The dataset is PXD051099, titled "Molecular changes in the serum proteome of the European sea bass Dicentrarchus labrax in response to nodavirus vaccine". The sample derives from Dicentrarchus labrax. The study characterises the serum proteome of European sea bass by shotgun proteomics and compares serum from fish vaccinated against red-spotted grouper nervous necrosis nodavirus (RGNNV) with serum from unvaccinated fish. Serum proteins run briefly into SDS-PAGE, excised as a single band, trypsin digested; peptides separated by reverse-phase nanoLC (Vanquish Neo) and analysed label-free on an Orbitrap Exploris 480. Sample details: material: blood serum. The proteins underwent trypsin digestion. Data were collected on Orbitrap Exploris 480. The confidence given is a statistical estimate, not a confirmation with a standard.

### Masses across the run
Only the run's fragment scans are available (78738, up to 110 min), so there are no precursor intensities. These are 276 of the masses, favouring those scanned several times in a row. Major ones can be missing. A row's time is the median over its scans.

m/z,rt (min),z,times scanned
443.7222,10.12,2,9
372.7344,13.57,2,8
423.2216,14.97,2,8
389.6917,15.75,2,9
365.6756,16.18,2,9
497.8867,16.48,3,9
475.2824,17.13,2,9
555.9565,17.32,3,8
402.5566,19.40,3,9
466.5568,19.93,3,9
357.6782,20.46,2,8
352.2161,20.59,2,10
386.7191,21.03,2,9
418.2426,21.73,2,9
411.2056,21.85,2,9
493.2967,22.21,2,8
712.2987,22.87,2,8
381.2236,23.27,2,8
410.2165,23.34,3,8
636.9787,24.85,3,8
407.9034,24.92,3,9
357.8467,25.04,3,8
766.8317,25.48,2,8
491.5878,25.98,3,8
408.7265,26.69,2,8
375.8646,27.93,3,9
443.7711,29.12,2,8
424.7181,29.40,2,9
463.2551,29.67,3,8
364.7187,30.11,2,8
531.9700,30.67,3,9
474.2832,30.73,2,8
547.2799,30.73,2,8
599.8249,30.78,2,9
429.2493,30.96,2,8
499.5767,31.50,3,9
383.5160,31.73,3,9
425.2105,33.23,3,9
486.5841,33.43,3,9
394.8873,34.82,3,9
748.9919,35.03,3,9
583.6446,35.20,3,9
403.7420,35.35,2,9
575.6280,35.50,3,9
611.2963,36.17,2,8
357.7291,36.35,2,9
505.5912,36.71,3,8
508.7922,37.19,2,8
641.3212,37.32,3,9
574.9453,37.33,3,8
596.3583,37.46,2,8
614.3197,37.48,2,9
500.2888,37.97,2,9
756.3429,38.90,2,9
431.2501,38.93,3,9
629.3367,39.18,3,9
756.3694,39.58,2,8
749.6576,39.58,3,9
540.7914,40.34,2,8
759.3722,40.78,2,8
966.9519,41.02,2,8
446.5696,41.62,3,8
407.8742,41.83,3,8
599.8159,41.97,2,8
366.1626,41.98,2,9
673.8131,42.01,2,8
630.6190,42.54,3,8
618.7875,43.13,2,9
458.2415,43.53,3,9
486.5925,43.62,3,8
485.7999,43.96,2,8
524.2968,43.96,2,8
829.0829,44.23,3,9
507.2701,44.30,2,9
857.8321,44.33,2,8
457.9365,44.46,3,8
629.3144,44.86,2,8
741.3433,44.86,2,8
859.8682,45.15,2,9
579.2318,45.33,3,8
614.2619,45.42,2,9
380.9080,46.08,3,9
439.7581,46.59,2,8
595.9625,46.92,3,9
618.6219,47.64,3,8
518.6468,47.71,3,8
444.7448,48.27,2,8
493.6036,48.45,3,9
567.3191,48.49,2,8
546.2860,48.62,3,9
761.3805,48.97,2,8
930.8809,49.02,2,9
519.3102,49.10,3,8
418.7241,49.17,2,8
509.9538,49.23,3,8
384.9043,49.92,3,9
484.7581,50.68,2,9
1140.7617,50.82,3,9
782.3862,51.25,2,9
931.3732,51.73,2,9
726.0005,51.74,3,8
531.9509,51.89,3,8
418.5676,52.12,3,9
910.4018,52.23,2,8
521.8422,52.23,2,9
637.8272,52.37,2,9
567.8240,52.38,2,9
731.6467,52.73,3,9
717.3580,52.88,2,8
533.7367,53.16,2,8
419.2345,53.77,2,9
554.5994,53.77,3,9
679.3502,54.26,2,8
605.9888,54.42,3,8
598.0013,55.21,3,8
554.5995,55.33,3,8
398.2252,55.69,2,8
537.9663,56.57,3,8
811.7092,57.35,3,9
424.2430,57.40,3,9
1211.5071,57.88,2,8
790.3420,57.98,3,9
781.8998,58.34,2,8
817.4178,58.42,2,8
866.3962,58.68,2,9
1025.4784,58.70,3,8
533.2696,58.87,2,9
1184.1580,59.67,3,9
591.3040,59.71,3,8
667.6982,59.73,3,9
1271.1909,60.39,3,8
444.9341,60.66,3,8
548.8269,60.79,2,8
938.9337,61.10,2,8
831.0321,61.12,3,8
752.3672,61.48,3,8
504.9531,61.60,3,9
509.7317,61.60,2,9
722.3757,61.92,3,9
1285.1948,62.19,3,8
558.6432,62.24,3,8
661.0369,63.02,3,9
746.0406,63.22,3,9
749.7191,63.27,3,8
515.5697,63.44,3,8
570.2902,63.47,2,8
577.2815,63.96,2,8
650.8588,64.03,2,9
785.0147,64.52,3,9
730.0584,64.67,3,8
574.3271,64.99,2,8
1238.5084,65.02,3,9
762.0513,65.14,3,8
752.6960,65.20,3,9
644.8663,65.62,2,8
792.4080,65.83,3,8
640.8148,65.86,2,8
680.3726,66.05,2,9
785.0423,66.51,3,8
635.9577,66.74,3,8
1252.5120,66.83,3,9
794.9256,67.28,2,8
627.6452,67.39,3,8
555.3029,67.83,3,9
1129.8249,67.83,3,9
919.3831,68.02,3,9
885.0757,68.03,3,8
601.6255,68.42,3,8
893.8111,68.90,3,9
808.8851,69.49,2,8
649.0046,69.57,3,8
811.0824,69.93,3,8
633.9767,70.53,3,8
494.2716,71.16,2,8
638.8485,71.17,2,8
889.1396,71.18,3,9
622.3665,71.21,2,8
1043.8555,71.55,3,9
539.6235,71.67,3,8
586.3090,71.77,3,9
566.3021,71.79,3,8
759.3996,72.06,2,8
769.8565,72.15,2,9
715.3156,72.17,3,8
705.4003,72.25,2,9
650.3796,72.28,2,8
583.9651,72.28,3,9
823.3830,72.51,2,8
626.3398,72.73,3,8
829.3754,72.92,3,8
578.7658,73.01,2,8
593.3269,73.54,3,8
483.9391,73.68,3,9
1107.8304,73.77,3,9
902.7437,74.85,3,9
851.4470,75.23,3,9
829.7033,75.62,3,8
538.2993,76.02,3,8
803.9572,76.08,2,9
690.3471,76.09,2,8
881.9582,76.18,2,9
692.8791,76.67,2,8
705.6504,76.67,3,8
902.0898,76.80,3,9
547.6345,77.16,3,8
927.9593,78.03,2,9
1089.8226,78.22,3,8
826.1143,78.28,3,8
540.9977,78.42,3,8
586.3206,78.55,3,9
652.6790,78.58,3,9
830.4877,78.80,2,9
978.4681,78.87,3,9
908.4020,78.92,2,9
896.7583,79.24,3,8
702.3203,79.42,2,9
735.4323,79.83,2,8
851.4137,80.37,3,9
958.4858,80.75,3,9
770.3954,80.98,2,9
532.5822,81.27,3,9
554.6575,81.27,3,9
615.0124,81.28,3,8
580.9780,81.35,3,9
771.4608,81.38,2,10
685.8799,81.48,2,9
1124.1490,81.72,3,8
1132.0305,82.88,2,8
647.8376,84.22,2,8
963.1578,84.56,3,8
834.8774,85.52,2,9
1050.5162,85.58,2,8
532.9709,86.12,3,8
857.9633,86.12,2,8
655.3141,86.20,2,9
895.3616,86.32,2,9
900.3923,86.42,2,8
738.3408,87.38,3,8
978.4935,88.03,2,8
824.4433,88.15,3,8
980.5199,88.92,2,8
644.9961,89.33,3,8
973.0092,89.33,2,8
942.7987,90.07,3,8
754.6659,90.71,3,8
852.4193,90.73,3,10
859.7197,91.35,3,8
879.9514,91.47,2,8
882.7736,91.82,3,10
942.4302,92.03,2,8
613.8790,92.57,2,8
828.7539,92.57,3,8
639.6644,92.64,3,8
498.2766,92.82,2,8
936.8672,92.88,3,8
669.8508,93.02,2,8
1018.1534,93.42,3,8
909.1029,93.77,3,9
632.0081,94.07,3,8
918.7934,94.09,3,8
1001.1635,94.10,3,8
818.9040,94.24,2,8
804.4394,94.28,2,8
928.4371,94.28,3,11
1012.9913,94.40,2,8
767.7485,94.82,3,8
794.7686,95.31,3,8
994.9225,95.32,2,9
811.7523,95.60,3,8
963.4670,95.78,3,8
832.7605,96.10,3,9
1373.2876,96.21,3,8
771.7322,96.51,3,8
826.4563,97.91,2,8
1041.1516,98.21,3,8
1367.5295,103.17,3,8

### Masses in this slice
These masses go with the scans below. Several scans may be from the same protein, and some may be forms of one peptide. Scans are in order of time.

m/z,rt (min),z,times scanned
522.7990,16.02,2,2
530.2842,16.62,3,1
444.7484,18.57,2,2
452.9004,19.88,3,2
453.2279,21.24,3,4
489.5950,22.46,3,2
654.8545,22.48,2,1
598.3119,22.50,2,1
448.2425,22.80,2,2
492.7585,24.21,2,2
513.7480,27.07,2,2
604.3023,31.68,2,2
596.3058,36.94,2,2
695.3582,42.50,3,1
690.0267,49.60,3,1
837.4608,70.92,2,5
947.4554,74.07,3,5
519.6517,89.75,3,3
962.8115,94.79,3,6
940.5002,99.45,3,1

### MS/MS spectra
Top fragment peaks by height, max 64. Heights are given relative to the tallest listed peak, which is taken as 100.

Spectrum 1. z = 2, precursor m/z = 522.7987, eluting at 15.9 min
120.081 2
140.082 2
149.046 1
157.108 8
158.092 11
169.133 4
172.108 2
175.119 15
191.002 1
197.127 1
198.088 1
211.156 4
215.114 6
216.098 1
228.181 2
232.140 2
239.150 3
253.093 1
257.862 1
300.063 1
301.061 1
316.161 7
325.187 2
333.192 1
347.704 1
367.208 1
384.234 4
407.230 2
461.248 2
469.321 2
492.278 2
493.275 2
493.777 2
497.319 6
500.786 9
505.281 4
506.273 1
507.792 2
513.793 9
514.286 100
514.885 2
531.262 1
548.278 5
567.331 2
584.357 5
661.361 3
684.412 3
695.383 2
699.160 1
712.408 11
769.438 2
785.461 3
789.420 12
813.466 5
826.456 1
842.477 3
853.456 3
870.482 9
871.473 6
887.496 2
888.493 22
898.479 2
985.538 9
Proposed peptides:
* RVQLSQTGR | 0.99
Ions assigned:
  157.108 y1-H2O
  158.092 y1-NH3
  175.119 y1
  198.088 int SQ-H2O
  215.114 y2-NH3
  216.098 int SQ
  228.181 a2
  232.140 y2
  239.150 b2-NH3
  316.161 y3-NH3
  333.192 y3
  347.704 b6-H2O 2+
  367.208 b3-NH3
  384.234 b3
  407.230 b7 2+
  461.248 y4
  469.321 a4
  497.319 b4
  513.793 precursor-H2O 2+
  514.286 precursor-NH3 2+
  548.278 y5
  567.331 b5-NH3
  584.357 b5
  661.361 y6
  684.412 a6
  695.383 b6-NH3
  712.408 b6
  785.461 a7
  789.420 y7
  813.466 b7
  853.456 b8-NH3
  870.482 b8
  871.473 y8-NH3
  888.493 y8

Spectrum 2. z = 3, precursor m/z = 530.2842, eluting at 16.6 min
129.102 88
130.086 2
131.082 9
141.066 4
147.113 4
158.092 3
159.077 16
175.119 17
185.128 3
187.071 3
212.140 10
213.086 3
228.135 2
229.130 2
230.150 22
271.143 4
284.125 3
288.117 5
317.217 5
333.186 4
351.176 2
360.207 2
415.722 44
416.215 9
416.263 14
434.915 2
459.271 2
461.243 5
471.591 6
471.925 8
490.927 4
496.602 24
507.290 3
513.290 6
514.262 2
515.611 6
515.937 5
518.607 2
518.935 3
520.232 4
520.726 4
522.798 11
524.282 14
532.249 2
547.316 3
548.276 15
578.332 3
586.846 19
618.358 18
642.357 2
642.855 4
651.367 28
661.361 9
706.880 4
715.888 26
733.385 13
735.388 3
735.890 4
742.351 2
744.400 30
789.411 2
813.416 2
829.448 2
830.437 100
Compared with scan 1, the neutral mass is about 544.25 Da heavier. Recurring here: scan 1's y1, y3, y4, y5, y6 and y7.
Proposed peptides:
* TGEEKRVQLSQTGR | 0.99
Ions assigned:
  131.082 a2
  141.066 b2-H2O
  158.092 y1-NH3
  159.077 b2
  175.119 y1
  288.117 b3
  333.186 y3
  351.176 b6 2+
  461.243 y4
  496.602 y13 3+
  522.798 y9 2+
  524.282 precursor-H2O 3+
  548.276 y5
  578.332 y10-NH3 2+
  586.846 y10 2+
  642.357 y11-H2O 2+
  642.855 y11-NH3 2+
  651.367 y11 2+
  661.361 y6
  706.880 y12-H2O 2+
  715.888 y12 2+
  735.388 y13-H2O 2+
  735.890 y13-NH3 2+
  744.400 y13 2+
  789.411 y7

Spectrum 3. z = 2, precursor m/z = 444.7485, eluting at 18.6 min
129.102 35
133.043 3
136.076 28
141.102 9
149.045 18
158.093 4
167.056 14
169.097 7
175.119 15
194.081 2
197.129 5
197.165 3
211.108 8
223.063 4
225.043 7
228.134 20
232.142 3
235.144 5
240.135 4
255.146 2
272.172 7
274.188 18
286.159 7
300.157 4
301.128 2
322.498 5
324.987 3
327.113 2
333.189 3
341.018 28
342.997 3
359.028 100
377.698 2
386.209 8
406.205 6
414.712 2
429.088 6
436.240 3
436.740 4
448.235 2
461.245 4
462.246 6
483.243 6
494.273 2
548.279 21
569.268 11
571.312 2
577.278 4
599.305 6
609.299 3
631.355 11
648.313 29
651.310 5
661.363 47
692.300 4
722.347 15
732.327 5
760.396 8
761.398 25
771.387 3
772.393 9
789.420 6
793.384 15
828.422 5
Compared with scan 1, the neutral mass is about 156.10 Da lighter. Shared peaks include that scan's y1, y2, y3, y4, y5, y6 and y7. Shifted by that mass: that scan's b3 to 228.134 (b2 here).
Proposed peptides:
* VQLSQTGR | 0.99
Ions assigned:
  158.093 y1-NH3
  175.119 y1
  211.108 b2-NH3
  228.134 b2
  232.142 y2
  333.189 y3
  386.209 y7-H2O 2+
  436.240 precursor-NH3 2+
  461.245 y4
  548.279 y5
  661.363 y6
  772.393 y7-NH3
  789.420 y7
Apparently also in the isolation window: RFGTHYYSSGR, charge 3, m/z 444.21; its peaks: y4 406.205, b4 462.246, y5 569.268, b5 599.305, y6 732.327

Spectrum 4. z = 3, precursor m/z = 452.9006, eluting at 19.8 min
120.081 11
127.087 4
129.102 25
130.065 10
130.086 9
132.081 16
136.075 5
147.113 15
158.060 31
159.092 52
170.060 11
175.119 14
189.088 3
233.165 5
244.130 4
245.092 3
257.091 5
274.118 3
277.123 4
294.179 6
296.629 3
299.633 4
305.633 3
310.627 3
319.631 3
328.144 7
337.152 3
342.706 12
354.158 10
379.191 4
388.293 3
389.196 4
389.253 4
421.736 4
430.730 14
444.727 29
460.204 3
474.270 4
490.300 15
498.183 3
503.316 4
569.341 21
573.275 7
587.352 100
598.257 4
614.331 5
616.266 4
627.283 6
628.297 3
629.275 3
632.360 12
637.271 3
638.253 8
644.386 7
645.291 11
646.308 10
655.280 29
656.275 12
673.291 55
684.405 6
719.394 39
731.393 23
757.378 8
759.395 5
Proposed peptides:
* ESRENGPPTTLR | 0.99
Ions assigned:
  175.119 y1
  189.088 a2
  294.179 y5 2+
  299.633 b5-H2O 2+
  328.144 b6-H2O 2+
  337.152 b6 2+
  342.706 y6 2+
  389.253 y3
  490.300 y4
  569.341 y5-H2O
  587.352 y5
  598.257 b5-H2O
  614.331 y11 2+
  616.266 b5
  655.280 b6-H2O
  673.291 b6
  684.405 y6

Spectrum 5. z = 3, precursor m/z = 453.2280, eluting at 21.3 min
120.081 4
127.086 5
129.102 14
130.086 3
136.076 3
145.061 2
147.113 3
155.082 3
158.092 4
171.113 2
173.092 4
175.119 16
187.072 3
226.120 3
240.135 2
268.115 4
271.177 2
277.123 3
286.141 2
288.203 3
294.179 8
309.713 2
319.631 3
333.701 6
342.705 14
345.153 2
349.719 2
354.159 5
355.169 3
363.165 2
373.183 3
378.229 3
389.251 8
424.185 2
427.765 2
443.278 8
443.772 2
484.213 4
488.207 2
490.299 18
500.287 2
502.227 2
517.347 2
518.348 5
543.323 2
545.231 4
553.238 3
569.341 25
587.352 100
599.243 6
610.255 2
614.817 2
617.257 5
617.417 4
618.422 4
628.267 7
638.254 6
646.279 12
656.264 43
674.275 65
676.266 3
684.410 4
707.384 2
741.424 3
Relative to scan 4, the neutral mass is about 0.98 Da heavier. The peaks in common include scan 4's y1, y3, y4, y5, y5 2+, y6 and y6 2+. Shifted by that mass, divided by the ion's charge: that scan's b5 to 617.257, b6 to 674.275, y11 2+ to 614.817.
Proposed peptides:
* ESREN[+0.9840]GPPTTLR | 0.99
Ions assigned:
  127.086 int GP-CO
  155.082 int GP
  158.092 y1-NH3
  175.119 y1
  271.177 y2-NH3
  288.203 y2
  294.179 y5 2+
  333.701 y6-H2O 2+
  342.705 y6 2+
  355.169 b3-H2O
  373.183 b3
  389.251 y3
  484.213 b4-H2O
  488.207 int SREN[+0.9840]
  490.299 y4
  502.227 b4
  569.341 y5-H2O
  587.352 y5
  599.243 b5-H2O
  614.817 y11 2+
  617.257 b5
  646.279 a6
  656.264 b6-H2O
  674.275 b6
  684.410 y6
  741.424 y7

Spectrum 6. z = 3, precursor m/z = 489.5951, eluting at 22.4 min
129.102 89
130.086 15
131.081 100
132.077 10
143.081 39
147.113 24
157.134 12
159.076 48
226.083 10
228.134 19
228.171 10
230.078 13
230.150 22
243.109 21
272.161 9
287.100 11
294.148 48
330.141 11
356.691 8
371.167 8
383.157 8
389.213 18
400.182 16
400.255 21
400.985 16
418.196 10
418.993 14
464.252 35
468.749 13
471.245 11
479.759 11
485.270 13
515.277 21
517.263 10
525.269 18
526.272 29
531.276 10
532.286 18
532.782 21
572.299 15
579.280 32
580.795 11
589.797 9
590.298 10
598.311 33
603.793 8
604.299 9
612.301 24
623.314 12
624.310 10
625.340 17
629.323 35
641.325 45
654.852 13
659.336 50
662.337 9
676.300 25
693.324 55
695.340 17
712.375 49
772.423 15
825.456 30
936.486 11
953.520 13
Proposed peptides:
* SALNQQISVHNQK | 0.99
Ions assigned:
  129.102 y1-H2O
  130.086 y1-NH3
  131.081 a2
  147.113 y1
  159.076 b2
  272.161 b3
  356.691 y6 2+
  371.167 int NQQ
  389.213 y3
  468.749 y8-NH3 2+
  526.272 y4
  531.276 b10-NH3 2+
  532.286 y9-H2O 2+
  532.782 y9-NH3 2+
  589.797 y10-NH3 2+
  590.298 y10-NH3 2+ 13C
  598.311 y10 2+
  624.310 b6-H2O
  625.340 y5
  654.852 y11 2+
  695.340 y6-NH3
  712.375 y6
  825.456 y7
  936.486 y8-NH3
  953.520 y8

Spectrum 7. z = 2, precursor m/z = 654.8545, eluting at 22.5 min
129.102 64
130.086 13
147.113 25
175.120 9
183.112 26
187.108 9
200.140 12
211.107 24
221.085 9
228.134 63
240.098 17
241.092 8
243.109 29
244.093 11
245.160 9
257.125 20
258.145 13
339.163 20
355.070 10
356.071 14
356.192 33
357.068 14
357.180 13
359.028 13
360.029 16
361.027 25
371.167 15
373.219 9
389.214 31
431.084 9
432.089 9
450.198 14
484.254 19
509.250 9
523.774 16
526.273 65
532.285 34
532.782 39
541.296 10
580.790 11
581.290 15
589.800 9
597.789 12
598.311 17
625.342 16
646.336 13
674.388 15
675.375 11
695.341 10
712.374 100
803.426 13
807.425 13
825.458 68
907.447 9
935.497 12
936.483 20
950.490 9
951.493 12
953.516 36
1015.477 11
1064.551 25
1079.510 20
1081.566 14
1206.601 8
Compared with scan 6, this peptide measures about 158.07 Da lighter. Shared peaks include scan 6's y1, y3, y4, y5, y6, y7, y8 and y10 2+.
Proposed peptides:
* LNQQISVHNQK | 0.99
Ions assigned:
  129.102 y1-H2O
  130.086 y1-NH3
  147.113 y1
  187.108 int SV
  200.140 a2
  211.107 b2-NH3
  228.134 b2
  243.109 int NQ
  257.125 int QQ
  258.145 y2-NH3
  339.163 b3-NH3
  356.192 b3
  371.167 int NQQ
  389.214 y3
  484.254 b4
  509.250 y4-NH3
  526.273 y4
  532.285 y9-H2O 2+
  532.782 y9-NH3 2+
  541.296 y9 2+
  589.800 y10-NH3 2+
  598.311 y10 2+
  625.342 y5
  646.336 precursor-NH3 2+
  695.341 y6-NH3
  712.374 y6
  825.458 y7
  935.497 y8-H2O
  936.483 y8-NH3
  953.516 y8
  1064.551 y9-NH3
  1081.566 y9

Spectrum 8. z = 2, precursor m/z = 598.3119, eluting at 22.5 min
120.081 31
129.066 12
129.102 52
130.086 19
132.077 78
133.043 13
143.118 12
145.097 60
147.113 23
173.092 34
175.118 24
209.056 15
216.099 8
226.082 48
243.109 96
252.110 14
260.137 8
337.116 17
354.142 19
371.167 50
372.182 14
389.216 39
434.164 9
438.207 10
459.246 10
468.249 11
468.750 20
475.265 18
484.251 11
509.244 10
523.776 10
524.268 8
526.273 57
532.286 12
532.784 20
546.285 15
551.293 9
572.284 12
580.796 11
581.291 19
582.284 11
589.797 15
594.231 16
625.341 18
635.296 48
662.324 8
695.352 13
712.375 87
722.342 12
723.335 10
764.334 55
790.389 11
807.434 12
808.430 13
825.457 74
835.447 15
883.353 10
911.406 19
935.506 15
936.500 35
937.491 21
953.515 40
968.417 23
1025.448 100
Compared with scan 7, this peptide measures about 113.09 Da lighter. Recurring here: scan 7's y1, y3, y4, y5, y6, y7 and y8. Shifted by that mass: that scan's b3 to 243.109 (b2 here), b4 to 371.167 (b3 here).
Proposed peptides:
* NQQISVHNQK | 0.99
Ions assigned:
  129.102 y1-H2O
  130.086 y1-NH3
  147.113 y1
  226.082 b2-NH3
  243.109 b2
  252.110 int HN
  354.142 b3-NH3
  371.167 b3
  389.216 y3
  438.207 int SVHN
  468.750 y8-NH3 2+
  484.251 b4
  509.244 y4-NH3
  526.273 y4
  532.286 y9-H2O 2+
  589.797 precursor-NH3 2+
  625.341 y5
  695.352 y6-NH3
  712.375 y6
  790.389 b7-NH3
  808.430 y7-NH3
  825.457 y7
  935.506 y8-H2O
  953.515 y8

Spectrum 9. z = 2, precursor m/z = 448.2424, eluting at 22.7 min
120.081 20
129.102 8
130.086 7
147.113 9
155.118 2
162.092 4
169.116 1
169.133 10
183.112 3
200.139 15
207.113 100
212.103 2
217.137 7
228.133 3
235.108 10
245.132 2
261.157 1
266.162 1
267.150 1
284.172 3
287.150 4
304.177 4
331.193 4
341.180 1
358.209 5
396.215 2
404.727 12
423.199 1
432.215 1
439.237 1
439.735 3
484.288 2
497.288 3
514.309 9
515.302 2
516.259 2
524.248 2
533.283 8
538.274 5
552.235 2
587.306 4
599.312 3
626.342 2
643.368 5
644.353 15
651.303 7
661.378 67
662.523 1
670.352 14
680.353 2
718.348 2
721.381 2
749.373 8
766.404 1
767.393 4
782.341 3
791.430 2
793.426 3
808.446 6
Proposed peptides:
* SFFRPNK | 0.99
Ions assigned:
  120.081 immonium F
  129.102 y1-H2O
  130.086 y1-NH3
  147.113 y1
  207.113 a2
  212.103 int PN
  235.108 b2
  261.157 y2
  304.177 int FR
  331.193 y5 2+
  341.180 y3-NH3
  358.209 y3
  396.215 y6-NH3 2+
  404.727 y6 2+
  439.237 precursor-H2O 2+
  497.288 y4-NH3
  514.309 y4
  538.274 b4
  644.353 y5-NH3
  661.378 y5
  721.381 a6
  749.373 b6
  808.446 y6

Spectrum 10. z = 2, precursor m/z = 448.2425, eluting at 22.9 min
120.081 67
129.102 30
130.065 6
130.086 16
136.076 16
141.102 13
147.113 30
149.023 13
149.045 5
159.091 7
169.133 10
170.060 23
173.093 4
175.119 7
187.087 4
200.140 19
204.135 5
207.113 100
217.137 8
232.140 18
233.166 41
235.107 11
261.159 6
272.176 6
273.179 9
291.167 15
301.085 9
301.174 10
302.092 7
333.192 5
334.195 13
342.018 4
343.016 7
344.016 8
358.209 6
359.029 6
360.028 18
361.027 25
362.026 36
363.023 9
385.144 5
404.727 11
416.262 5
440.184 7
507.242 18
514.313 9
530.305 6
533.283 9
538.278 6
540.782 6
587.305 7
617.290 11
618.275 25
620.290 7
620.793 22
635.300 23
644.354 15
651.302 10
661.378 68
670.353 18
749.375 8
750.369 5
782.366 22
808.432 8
The same precursor as scan 9 and at about the same time. The peaks in common include scan 9's b4, b6, y1, y2, y3, y4, y5 and y6 2+.
Proposed peptides:
* SFFRPNK | 0.99
Ions assigned:
  120.081 immonium F
  129.102 y1-H2O
  130.086 y1-NH3
  147.113 y1
  207.113 a2
  235.107 b2
  261.159 y2
  358.209 y3
  404.727 y6 2+
  514.313 y4
  538.278 b4
  644.354 y5-NH3
  661.378 y5
  749.375 b6
Apparently also in the isolation window: LFQSESGK, charge 2, m/z 448.23; its peaks: y2 204.135, y3 291.167, y5 507.242, y6 635.300, y7 782.366

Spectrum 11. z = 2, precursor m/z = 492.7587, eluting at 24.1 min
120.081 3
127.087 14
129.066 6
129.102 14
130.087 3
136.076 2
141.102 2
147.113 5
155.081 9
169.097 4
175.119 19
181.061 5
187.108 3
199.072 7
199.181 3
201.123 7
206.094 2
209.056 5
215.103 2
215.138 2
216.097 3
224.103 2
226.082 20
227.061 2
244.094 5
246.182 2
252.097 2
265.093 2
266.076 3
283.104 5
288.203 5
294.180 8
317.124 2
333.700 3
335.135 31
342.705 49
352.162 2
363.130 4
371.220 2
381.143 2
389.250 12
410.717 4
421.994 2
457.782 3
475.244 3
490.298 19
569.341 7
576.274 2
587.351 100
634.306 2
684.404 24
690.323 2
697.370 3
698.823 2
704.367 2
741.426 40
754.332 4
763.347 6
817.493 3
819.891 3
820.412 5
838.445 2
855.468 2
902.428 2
Relative to scan 4, this peptide measures about 372.18 Da lighter. Recurring here: that scan's y1, y3, y4, y5, y5 2+, y6 and y6 2+. Moved by the same mass: that scan's b5 to 244.094 (b2 here).
Proposed peptides:
* ENGPPTTLR | 0.99
Ions assigned:
  127.087 int GP-CO
  155.081 int GP
  175.119 y1
  215.138 int TL
  216.097 a2
  226.082 b2-H2O
  244.094 b2
  283.104 b3-H2O
  288.203 y2
  294.180 y5 2+
  333.700 y6-H2O 2+
  342.705 y6 2+
  371.220 y7 2+
  381.143 b4-NH3
  389.250 y3
  490.298 y4
  569.341 y5-H2O
  587.351 y5
  684.404 y6
  741.426 y7
  838.445 y8-NH3
  855.468 y8

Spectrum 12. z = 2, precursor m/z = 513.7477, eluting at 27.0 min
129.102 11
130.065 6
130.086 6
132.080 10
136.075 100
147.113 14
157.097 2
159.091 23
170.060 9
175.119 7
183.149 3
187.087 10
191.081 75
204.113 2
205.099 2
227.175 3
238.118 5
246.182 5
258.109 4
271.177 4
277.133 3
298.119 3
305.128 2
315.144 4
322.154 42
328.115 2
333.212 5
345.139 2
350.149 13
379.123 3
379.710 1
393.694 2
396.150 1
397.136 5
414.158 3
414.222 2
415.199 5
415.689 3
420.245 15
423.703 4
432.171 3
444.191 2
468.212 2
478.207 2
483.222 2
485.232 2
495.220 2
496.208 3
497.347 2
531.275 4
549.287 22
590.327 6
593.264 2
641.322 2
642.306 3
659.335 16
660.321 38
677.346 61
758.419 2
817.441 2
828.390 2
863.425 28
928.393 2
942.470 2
Proposed peptides:
* YWQESSVK | 0.99
Ions assigned:
  129.102 y1-H2O
  130.086 y1-NH3
  136.075 immonium Y
  147.113 y1
  159.091 immonium W
  246.182 y2
  258.109 int QE
  315.144 int WQ
  322.154 a2
  333.212 y3
  345.139 int QES
  350.149 b2
  420.245 y4
  423.703 y7-NH3 2+
  432.171 int QESS
  478.207 b3
  531.275 y5-H2O
  549.287 y5
  659.335 y6-H2O
  660.321 y6-NH3
  677.346 y6
  863.425 y7

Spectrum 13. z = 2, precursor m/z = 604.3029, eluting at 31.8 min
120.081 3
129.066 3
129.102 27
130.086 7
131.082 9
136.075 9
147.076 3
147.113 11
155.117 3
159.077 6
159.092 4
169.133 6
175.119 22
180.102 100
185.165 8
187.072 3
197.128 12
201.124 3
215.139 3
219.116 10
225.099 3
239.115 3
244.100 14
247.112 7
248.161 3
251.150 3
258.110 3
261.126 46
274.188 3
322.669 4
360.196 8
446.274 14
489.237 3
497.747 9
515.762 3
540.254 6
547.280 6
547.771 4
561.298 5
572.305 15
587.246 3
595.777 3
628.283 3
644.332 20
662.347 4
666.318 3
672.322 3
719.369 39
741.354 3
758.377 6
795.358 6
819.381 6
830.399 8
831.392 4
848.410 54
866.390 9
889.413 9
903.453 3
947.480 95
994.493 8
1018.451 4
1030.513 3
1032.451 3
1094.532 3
Proposed peptides:
* LM[+15.9949]VEGTDATVR | 0.99
Ions assigned:
  131.082 int GT-CO
  159.077 int GT
  175.119 y1
  187.072 int EG
  197.128 b2-CH4SO
  201.124 int TV
  219.116 int M[+15.9949]V-CO
  247.112 int M[+15.9949]V
  261.126 b2
  274.188 y2
  322.669 y6-H2O 2+
  360.196 b3
  446.274 y4
  489.237 b4
  561.298 y5
  572.305 precursor-CH4SO 2+
  644.332 y6-H2O
  662.347 y6
  719.369 y7
  830.399 y8-H2O
  831.392 y8-NH3
  848.410 y8
  947.480 y9
  1030.513 y10-CH4SO

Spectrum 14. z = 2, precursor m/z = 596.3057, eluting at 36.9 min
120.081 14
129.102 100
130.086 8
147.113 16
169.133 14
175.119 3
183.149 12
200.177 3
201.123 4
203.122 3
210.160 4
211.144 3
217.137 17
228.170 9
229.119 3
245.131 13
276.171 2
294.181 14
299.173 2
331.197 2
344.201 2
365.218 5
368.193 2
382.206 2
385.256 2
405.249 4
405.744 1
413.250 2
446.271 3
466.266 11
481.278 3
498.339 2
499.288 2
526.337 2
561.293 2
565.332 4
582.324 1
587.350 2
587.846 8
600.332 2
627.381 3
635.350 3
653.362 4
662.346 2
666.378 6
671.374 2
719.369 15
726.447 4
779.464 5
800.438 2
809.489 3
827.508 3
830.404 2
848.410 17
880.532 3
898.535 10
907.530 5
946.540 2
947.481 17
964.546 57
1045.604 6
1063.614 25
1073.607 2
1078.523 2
Against scan 13, this peptide measures about 15.99 Da lighter. Shared peaks include scan 13's y1, y4, y5, y6, y7, y8 and y9. Shifted by that mass: that scan's b2 to 245.131, b3 to 344.201.
Proposed peptides:
* LMVEGTDATVR | 0.99
Ions assigned:
  175.119 y1
  217.137 a2
  245.131 b2
  344.201 b3
  446.271 y4
  561.293 y5
  662.346 y6
  719.369 y7
  830.404 y8-H2O
  848.410 y8
  947.481 y9
  1078.523 y10
Apparently also in the isolation window: KVGGALTVTAFK, charge 2, m/z 596.36; its peaks: y1 147.113, b2 228.170, y2 294.181, y3 365.218, b5 413.250, y4 466.266, b6 526.337, y5 565.332, b7 627.381, y6 666.378, b8 726.447, y7 779.464, b10 898.535, y9 907.530, y10 964.546, b11 1045.604, y11 1063.614

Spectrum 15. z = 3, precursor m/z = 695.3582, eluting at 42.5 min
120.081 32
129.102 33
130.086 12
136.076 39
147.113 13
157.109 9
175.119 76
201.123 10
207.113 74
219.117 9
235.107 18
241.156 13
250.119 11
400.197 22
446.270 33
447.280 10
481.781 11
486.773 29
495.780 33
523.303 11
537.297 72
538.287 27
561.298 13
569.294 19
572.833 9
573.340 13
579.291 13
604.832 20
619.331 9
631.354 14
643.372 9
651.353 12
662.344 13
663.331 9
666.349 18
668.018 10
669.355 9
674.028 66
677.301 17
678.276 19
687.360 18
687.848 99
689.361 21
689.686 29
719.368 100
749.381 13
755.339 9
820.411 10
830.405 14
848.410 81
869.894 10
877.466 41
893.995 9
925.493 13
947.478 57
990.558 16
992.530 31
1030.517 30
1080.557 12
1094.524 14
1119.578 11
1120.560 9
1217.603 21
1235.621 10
Relative to scan 13, this peptide measures about 876.46 Da heavier. Shared peaks include scan 13's y1, y4, y5, y6, y7, y8 and y9.
Proposed peptides:
* SFFRPNKLM[+15.9949]VEGTDATVR | 0.99
Ions assigned:
  120.081 immonium F
  157.109 y1-H2O
  175.119 y1
  201.123 int TV
  207.113 a2
  235.107 b2
  446.270 y4
  486.773 b8-H2O 2+
  495.780 b8 2+
  561.298 y5
  569.294 b9 2+
  662.344 y6
  666.349 y17 3+
  674.028 precursor-CH4SO 3+
  689.361 precursor-H2O 3+
  689.686 precursor-NH3 3+
  719.368 y7
  749.381 b6
  830.405 y8-H2O
  848.410 y8
  877.466 b7
  925.493 y16 2+
  947.478 y9
  990.558 b8
  1030.517 y10-CH4SO
  1094.524 y10
  1119.578 b9-H2O
  1120.560 b9-NH3

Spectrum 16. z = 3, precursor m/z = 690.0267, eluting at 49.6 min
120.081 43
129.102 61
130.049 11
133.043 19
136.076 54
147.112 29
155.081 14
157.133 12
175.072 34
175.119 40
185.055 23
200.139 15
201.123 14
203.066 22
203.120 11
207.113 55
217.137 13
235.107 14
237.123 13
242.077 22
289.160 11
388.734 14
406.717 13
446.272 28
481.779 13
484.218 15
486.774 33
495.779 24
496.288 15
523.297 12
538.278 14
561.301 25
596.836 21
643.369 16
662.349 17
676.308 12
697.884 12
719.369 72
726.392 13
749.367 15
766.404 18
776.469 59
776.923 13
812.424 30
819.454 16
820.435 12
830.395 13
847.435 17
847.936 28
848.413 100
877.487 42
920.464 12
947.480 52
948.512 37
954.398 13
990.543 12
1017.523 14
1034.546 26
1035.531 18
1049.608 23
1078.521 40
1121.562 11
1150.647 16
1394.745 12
Relative to scan 15, this peptide measures about 15.99 Da lighter. Shared peaks include scan 15's b8 2+, y1, y4, y5, y6, y7, y8 and y9. Shifted by that mass: that scan's y10 to 1078.521.
Proposed peptides:
* SFFRPNKLMVEGTDATVR | 0.99
Ions assigned:
  120.081 immonium F
  175.119 y1
  207.113 a2
  235.107 b2
  446.272 y4
  486.774 b8-H2O 2+
  495.779 b8 2+
  538.278 b4
  561.301 y5
  662.349 y6
  719.369 y7
  749.367 b6
  830.395 y8-H2O
  848.413 y8
  947.480 y9
  990.543 b8
  1078.521 y10

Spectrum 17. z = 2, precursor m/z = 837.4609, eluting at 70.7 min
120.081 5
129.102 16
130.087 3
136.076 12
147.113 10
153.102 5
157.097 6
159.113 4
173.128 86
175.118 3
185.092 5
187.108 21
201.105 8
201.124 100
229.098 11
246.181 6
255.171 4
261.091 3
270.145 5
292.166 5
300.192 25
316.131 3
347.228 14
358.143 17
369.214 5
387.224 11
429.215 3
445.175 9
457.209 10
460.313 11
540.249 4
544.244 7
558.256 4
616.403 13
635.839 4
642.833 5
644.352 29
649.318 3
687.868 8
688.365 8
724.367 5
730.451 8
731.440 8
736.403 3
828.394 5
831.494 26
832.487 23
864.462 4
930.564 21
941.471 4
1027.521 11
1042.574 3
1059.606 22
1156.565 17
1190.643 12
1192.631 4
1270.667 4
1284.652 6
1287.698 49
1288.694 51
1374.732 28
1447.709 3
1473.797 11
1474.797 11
Proposed peptides:
* TVVSPMEVTNGVITVK | 0.99
Ions assigned:
  129.102 y1-H2O
  130.087 y1-NH3
  147.113 y1
  157.097 int GV
  159.113 int VS-CO
  173.128 a2
  185.092 int SP
  187.108 int VS
  201.124 b2
  246.181 y2
  261.091 int ME
  300.192 b3
  316.131 int SPM
  347.228 y3
  358.143 int PME
  369.214 b4-H2O
  387.224 b4
  445.175 int SPME
  457.209 int PMEV
  460.313 y4
  558.256 int PMEVT
  616.403 y6
  635.839 y12-NH3 2+
  644.352 y12 2+
  687.868 y13 2+
  688.365 y13 2+ 13C
  730.451 y7
  831.494 y8
  930.564 y9
  1042.574 y10-NH3
  1059.606 y10
  1190.643 y11
  1270.667 y12-NH3
  1287.698 y12
  1288.694 y12 13C
  1374.732 y13
  1473.797 y14
  1474.797 y14 13C

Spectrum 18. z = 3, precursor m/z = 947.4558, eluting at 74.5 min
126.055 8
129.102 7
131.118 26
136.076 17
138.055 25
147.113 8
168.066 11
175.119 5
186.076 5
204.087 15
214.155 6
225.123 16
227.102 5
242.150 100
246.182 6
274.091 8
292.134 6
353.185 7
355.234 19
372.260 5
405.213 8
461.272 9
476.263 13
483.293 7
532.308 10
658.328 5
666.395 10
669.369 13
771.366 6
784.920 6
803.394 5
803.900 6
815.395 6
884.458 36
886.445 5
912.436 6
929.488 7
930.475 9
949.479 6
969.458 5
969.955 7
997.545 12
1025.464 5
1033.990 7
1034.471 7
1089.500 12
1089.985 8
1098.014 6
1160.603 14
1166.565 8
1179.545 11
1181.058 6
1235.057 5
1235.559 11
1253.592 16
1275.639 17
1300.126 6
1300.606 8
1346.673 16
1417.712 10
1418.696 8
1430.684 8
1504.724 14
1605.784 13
Proposed peptides:
* LQLQYQENSMTSAADYISQHASQVK | 0.99
Ions assigned:
  129.102 y1-H2O
  136.076 immonium Y
  147.113 y1
  214.155 a2
  225.123 b2-NH3
  242.150 b2
  246.182 y2
  355.234 b3
  405.213 int LQY
  461.272 y4
  483.293 b4
  532.308 y5
  669.369 y6
  803.394 y15 2+
  803.900 y15 2+ 13C
  884.458 y8
  886.445 b7-NH3
  912.436 y17 2+
  969.458 y18 2+
  969.955 y18 2+ 13C
  997.545 y9
  1025.464 y19-NH3 2+
  1033.990 y19 2+
  1089.500 y20-NH3 2+
  1098.014 y20 2+
  1160.603 y10
  1179.545 y21 2+
  1235.057 y22-NH3 2+
  1235.559 b10
  1275.639 y11
  1300.126 y23 2+
  1346.673 y12
  1417.712 y13
  1504.724 y14
  1605.784 y15

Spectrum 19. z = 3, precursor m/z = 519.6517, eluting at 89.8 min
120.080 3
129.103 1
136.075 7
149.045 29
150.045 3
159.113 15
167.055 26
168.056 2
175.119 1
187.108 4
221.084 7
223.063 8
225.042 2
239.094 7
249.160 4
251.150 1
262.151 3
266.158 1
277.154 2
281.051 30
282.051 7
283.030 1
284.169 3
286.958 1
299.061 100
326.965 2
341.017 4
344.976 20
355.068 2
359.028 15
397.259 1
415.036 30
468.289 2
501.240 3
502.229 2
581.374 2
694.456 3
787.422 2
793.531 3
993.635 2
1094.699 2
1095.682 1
Proposed peptides:
* SVYLTSIVLIALHK | 0.90
Ions assigned:
  129.103 y1-H2O
  136.075 immonium Y
  159.113 a2
  187.108 b2
  266.158 y2-H2O
  284.169 y2
  397.259 y3
  468.289 y4
  581.374 y5
  694.456 y6
  793.531 y7
  993.635 y9
  1094.699 y10

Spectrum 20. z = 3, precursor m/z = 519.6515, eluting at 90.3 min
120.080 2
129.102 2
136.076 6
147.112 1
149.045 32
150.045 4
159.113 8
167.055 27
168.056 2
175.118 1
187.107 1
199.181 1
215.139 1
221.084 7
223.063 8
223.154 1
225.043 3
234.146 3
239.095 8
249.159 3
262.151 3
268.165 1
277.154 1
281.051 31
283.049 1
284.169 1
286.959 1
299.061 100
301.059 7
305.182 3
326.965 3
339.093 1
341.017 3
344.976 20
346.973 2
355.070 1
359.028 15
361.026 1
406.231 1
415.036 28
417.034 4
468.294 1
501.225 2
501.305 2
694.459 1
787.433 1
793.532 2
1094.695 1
Same precursor as scan 19. Recurring here: that scan's b2, y2, y4, y6, y7 and y10.
Proposed peptides:
* SVYLTSIVLIALHK | 0.90
Ions assigned:
  129.102 y1-H2O
  136.076 immonium Y
  147.112 y1
  159.113 a2
  187.107 b2
  284.169 y2
  468.294 y4
  694.459 y6
  793.532 y7
  1094.695 y10

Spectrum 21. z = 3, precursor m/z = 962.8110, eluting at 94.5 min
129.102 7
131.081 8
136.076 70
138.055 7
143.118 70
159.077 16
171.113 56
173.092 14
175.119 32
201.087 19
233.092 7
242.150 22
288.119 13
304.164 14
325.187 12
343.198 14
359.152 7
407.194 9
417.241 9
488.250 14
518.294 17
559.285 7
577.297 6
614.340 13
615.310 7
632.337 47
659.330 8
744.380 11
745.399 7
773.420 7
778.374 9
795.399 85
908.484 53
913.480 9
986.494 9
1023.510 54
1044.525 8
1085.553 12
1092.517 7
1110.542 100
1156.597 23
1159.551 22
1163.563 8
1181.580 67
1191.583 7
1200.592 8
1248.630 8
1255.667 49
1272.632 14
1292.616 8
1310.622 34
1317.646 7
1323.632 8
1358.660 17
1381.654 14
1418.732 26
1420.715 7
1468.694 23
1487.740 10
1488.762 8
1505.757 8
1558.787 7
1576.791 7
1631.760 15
Proposed peptides:
* AVATYALTLHDVYSAEASDLYNTLER | 0.99
Ions assigned:
  131.081 int SA-CO
  136.076 immonium Y
  143.118 a2
  159.077 int SA
  171.113 b2
  173.092 int AT
  175.119 y1
  201.087 int AE
  242.150 b3
  288.119 int SAE
  304.164 y2
  325.187 b4-H2O
  343.198 b4
  407.194 int ATYA
  488.250 b5-H2O
  518.294 y4
  559.285 b6-H2O
  577.297 b6
  615.310 y5-NH3
  632.337 y5
  744.380 b14-H2O 2+
  773.420 b8-H2O
  778.374 y6-NH3
  795.399 y6
  908.484 y7
  1023.510 y8
  1110.542 y9
  1156.597 b11
  1163.563 y10-H2O
  1181.580 y10
  1255.667 b12
  1292.616 y11-H2O
  1310.622 y11
  1358.660 y24 2+
  1381.654 y12
  1418.732 b13
  1468.694 y13
  1487.740 b14-H2O
  1505.757 b14
  1558.787 b15-H2O
  1576.791 b15
  1631.760 y14

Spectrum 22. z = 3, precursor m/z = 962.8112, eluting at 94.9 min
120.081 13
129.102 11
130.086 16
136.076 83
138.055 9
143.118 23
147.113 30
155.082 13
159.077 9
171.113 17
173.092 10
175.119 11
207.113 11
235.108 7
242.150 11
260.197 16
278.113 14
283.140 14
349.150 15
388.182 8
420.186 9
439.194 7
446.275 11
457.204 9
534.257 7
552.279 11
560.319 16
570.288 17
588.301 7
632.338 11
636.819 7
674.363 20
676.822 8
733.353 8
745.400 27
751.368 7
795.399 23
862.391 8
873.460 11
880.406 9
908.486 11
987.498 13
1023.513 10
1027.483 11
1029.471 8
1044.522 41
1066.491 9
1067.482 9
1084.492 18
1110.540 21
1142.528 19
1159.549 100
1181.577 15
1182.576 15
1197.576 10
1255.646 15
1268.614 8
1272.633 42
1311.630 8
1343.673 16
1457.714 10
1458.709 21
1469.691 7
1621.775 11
Same precursor as scan 21 and at about the same time. Recurring here: scan 21's b3, y1, y5, y6, y7, y8, y9 and y10.
Proposed peptides:
* AVATYALTLHDVYSAEASDLYNTLER | 0.90
Ions assigned:
  136.076 immonium Y
  143.118 a2
  171.113 b2
  175.119 y1
  242.150 b3
  632.338 y5
  795.399 y6
  908.486 y7
  1023.513 y8
  1110.540 y9
  1181.577 y10
  1182.576 y21-NH3 2+
  1272.633 y22 2+
Apparently also in the isolation window: ATQSSLYEFGIAYNAIDGNQANNWIK, charge 3, m/z 963.47; its peaks: y1 147.113, b2 173.092, y2 260.197, b4 388.182, y3 446.275, y4 560.319, b6 588.301, y5 674.363, y6 745.400, y7 873.460, b8 880.406, y8 987.498, y9 1044.522, b10 1084.492, y10 1159.549, b11 1197.576, b12 1268.614, y12 1343.673, y13 1457.714

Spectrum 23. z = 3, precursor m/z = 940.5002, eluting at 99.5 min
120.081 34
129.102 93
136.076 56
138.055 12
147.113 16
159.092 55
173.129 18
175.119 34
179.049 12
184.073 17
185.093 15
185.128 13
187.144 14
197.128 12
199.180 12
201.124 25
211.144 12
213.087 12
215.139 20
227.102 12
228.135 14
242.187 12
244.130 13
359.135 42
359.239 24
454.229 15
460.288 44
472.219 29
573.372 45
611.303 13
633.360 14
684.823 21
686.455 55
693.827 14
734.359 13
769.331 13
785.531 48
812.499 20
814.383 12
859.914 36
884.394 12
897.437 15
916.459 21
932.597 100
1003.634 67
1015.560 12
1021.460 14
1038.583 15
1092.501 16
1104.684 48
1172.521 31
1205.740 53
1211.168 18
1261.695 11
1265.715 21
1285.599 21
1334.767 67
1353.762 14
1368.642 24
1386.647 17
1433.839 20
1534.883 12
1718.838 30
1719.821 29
Proposed peptides:
* GDWIKPDESSGLTVETTAFVLLTALR | 0.99
Ions assigned:
  120.081 immonium F
  159.092 immonium W
  173.129 int TV-CO
  175.119 y1
  185.093 int PD-CO
  185.128 int AL
  187.144 int LT-CO
  197.128 int LT-H2O
  201.124 int TV
  213.087 int PD
  215.139 int LT
  242.187 int IK
  359.135 b3
  359.239 y3
  460.288 y4
  472.219 b4
  573.372 y5
  684.823 b13-H2O 2+
  686.455 y6
  693.827 b13 2+
  734.359 b14-H2O 2+
  785.531 y7
  932.597 y8
  1003.634 y9
  1104.684 y10
  1172.521 b11
  1205.740 y11
  1285.599 b12
  1334.767 y12
  1368.642 b13-H2O
  1386.647 b13
  1433.839 y13
  1534.883 y14

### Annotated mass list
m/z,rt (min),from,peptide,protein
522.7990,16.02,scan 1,RVQLSQTGR,Complement component 5 (A0A8P4K0Z8)
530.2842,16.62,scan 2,TGEEKRVQLSQTGR,Complement component 5 (A0A8P4K0Z8)
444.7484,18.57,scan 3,VQLSQTGR,Complement component 5 (A0A8P4K0Z8)
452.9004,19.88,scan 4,ESRENGPPTTLR,Complement component 5 (A0A8P4K0Z8)
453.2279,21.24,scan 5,ESREN[+0.9840]GPPTTLR,Complement component 5 (A0A8P4K0Z8)
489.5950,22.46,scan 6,SALNQQISVHNQK,Complement component 5 (A0A8P4K0Z8)
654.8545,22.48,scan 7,LNQQISVHNQK,Complement component 5 (A0A8P4K0Z8)
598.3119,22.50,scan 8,NQQISVHNQK,Complement component 5 (A0A8P4K0Z8)
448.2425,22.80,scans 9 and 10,SFFRPNK,Complement component 5 (A0A8P4K0Z8)
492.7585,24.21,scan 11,ENGPPTTLR,Complement component 5 (A0A8P4K0Z8)
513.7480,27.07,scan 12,YWQESSVK,Complement component 5 (A0A8P4K0Z8)
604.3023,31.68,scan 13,LM[+15.9949]VEGTDATVR,Complement component 5 (A0A8P4K0Z8)
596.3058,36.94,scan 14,LMVEGTDATVR,Complement component 5 (A0A8P4K0Z8)
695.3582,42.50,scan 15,SFFRPNKLM[+15.9949]VEGTDATVR,Complement component 5 (A0A8P4K0Z8)
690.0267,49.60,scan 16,SFFRPNKLMVEGTDATVR,Complement component 5 (A0A8P4K0Z8)
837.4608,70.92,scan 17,TVVSPMEVTNGVITVK,Complement component 5 (A0A8P4K0Z8)
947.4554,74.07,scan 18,LQLQYQENSMTSAADYISQHASQVK,Complement component 5 (A0A8P4K0Z8)
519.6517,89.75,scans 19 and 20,SVYLTSIVLIALHK,Complement component 5 (A0A8P4K0Z8)
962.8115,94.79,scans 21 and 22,AVATYALTLHDVYSAEASDLYNTLER,Complement component 5 (A0A8P4K0Z8)
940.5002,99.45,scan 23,GDWIKPDESSGLTVETTAFVLLTALR,Complement component 5 (A0A8P4K0Z8)

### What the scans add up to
- Scans 1, 2, 3, 4, 5, 6, 7, 8, 9, 10, 11, 12, 13, 14, 15, 16, 17, 18, 19, 20, 21, 22 and 23: 17 peptides of Complement component 5 (A0A8P4K0Z8). These scans cover residues 1172-1203, 1212-1236, 1242-1313 and 1360-1402 of its 1730 residues.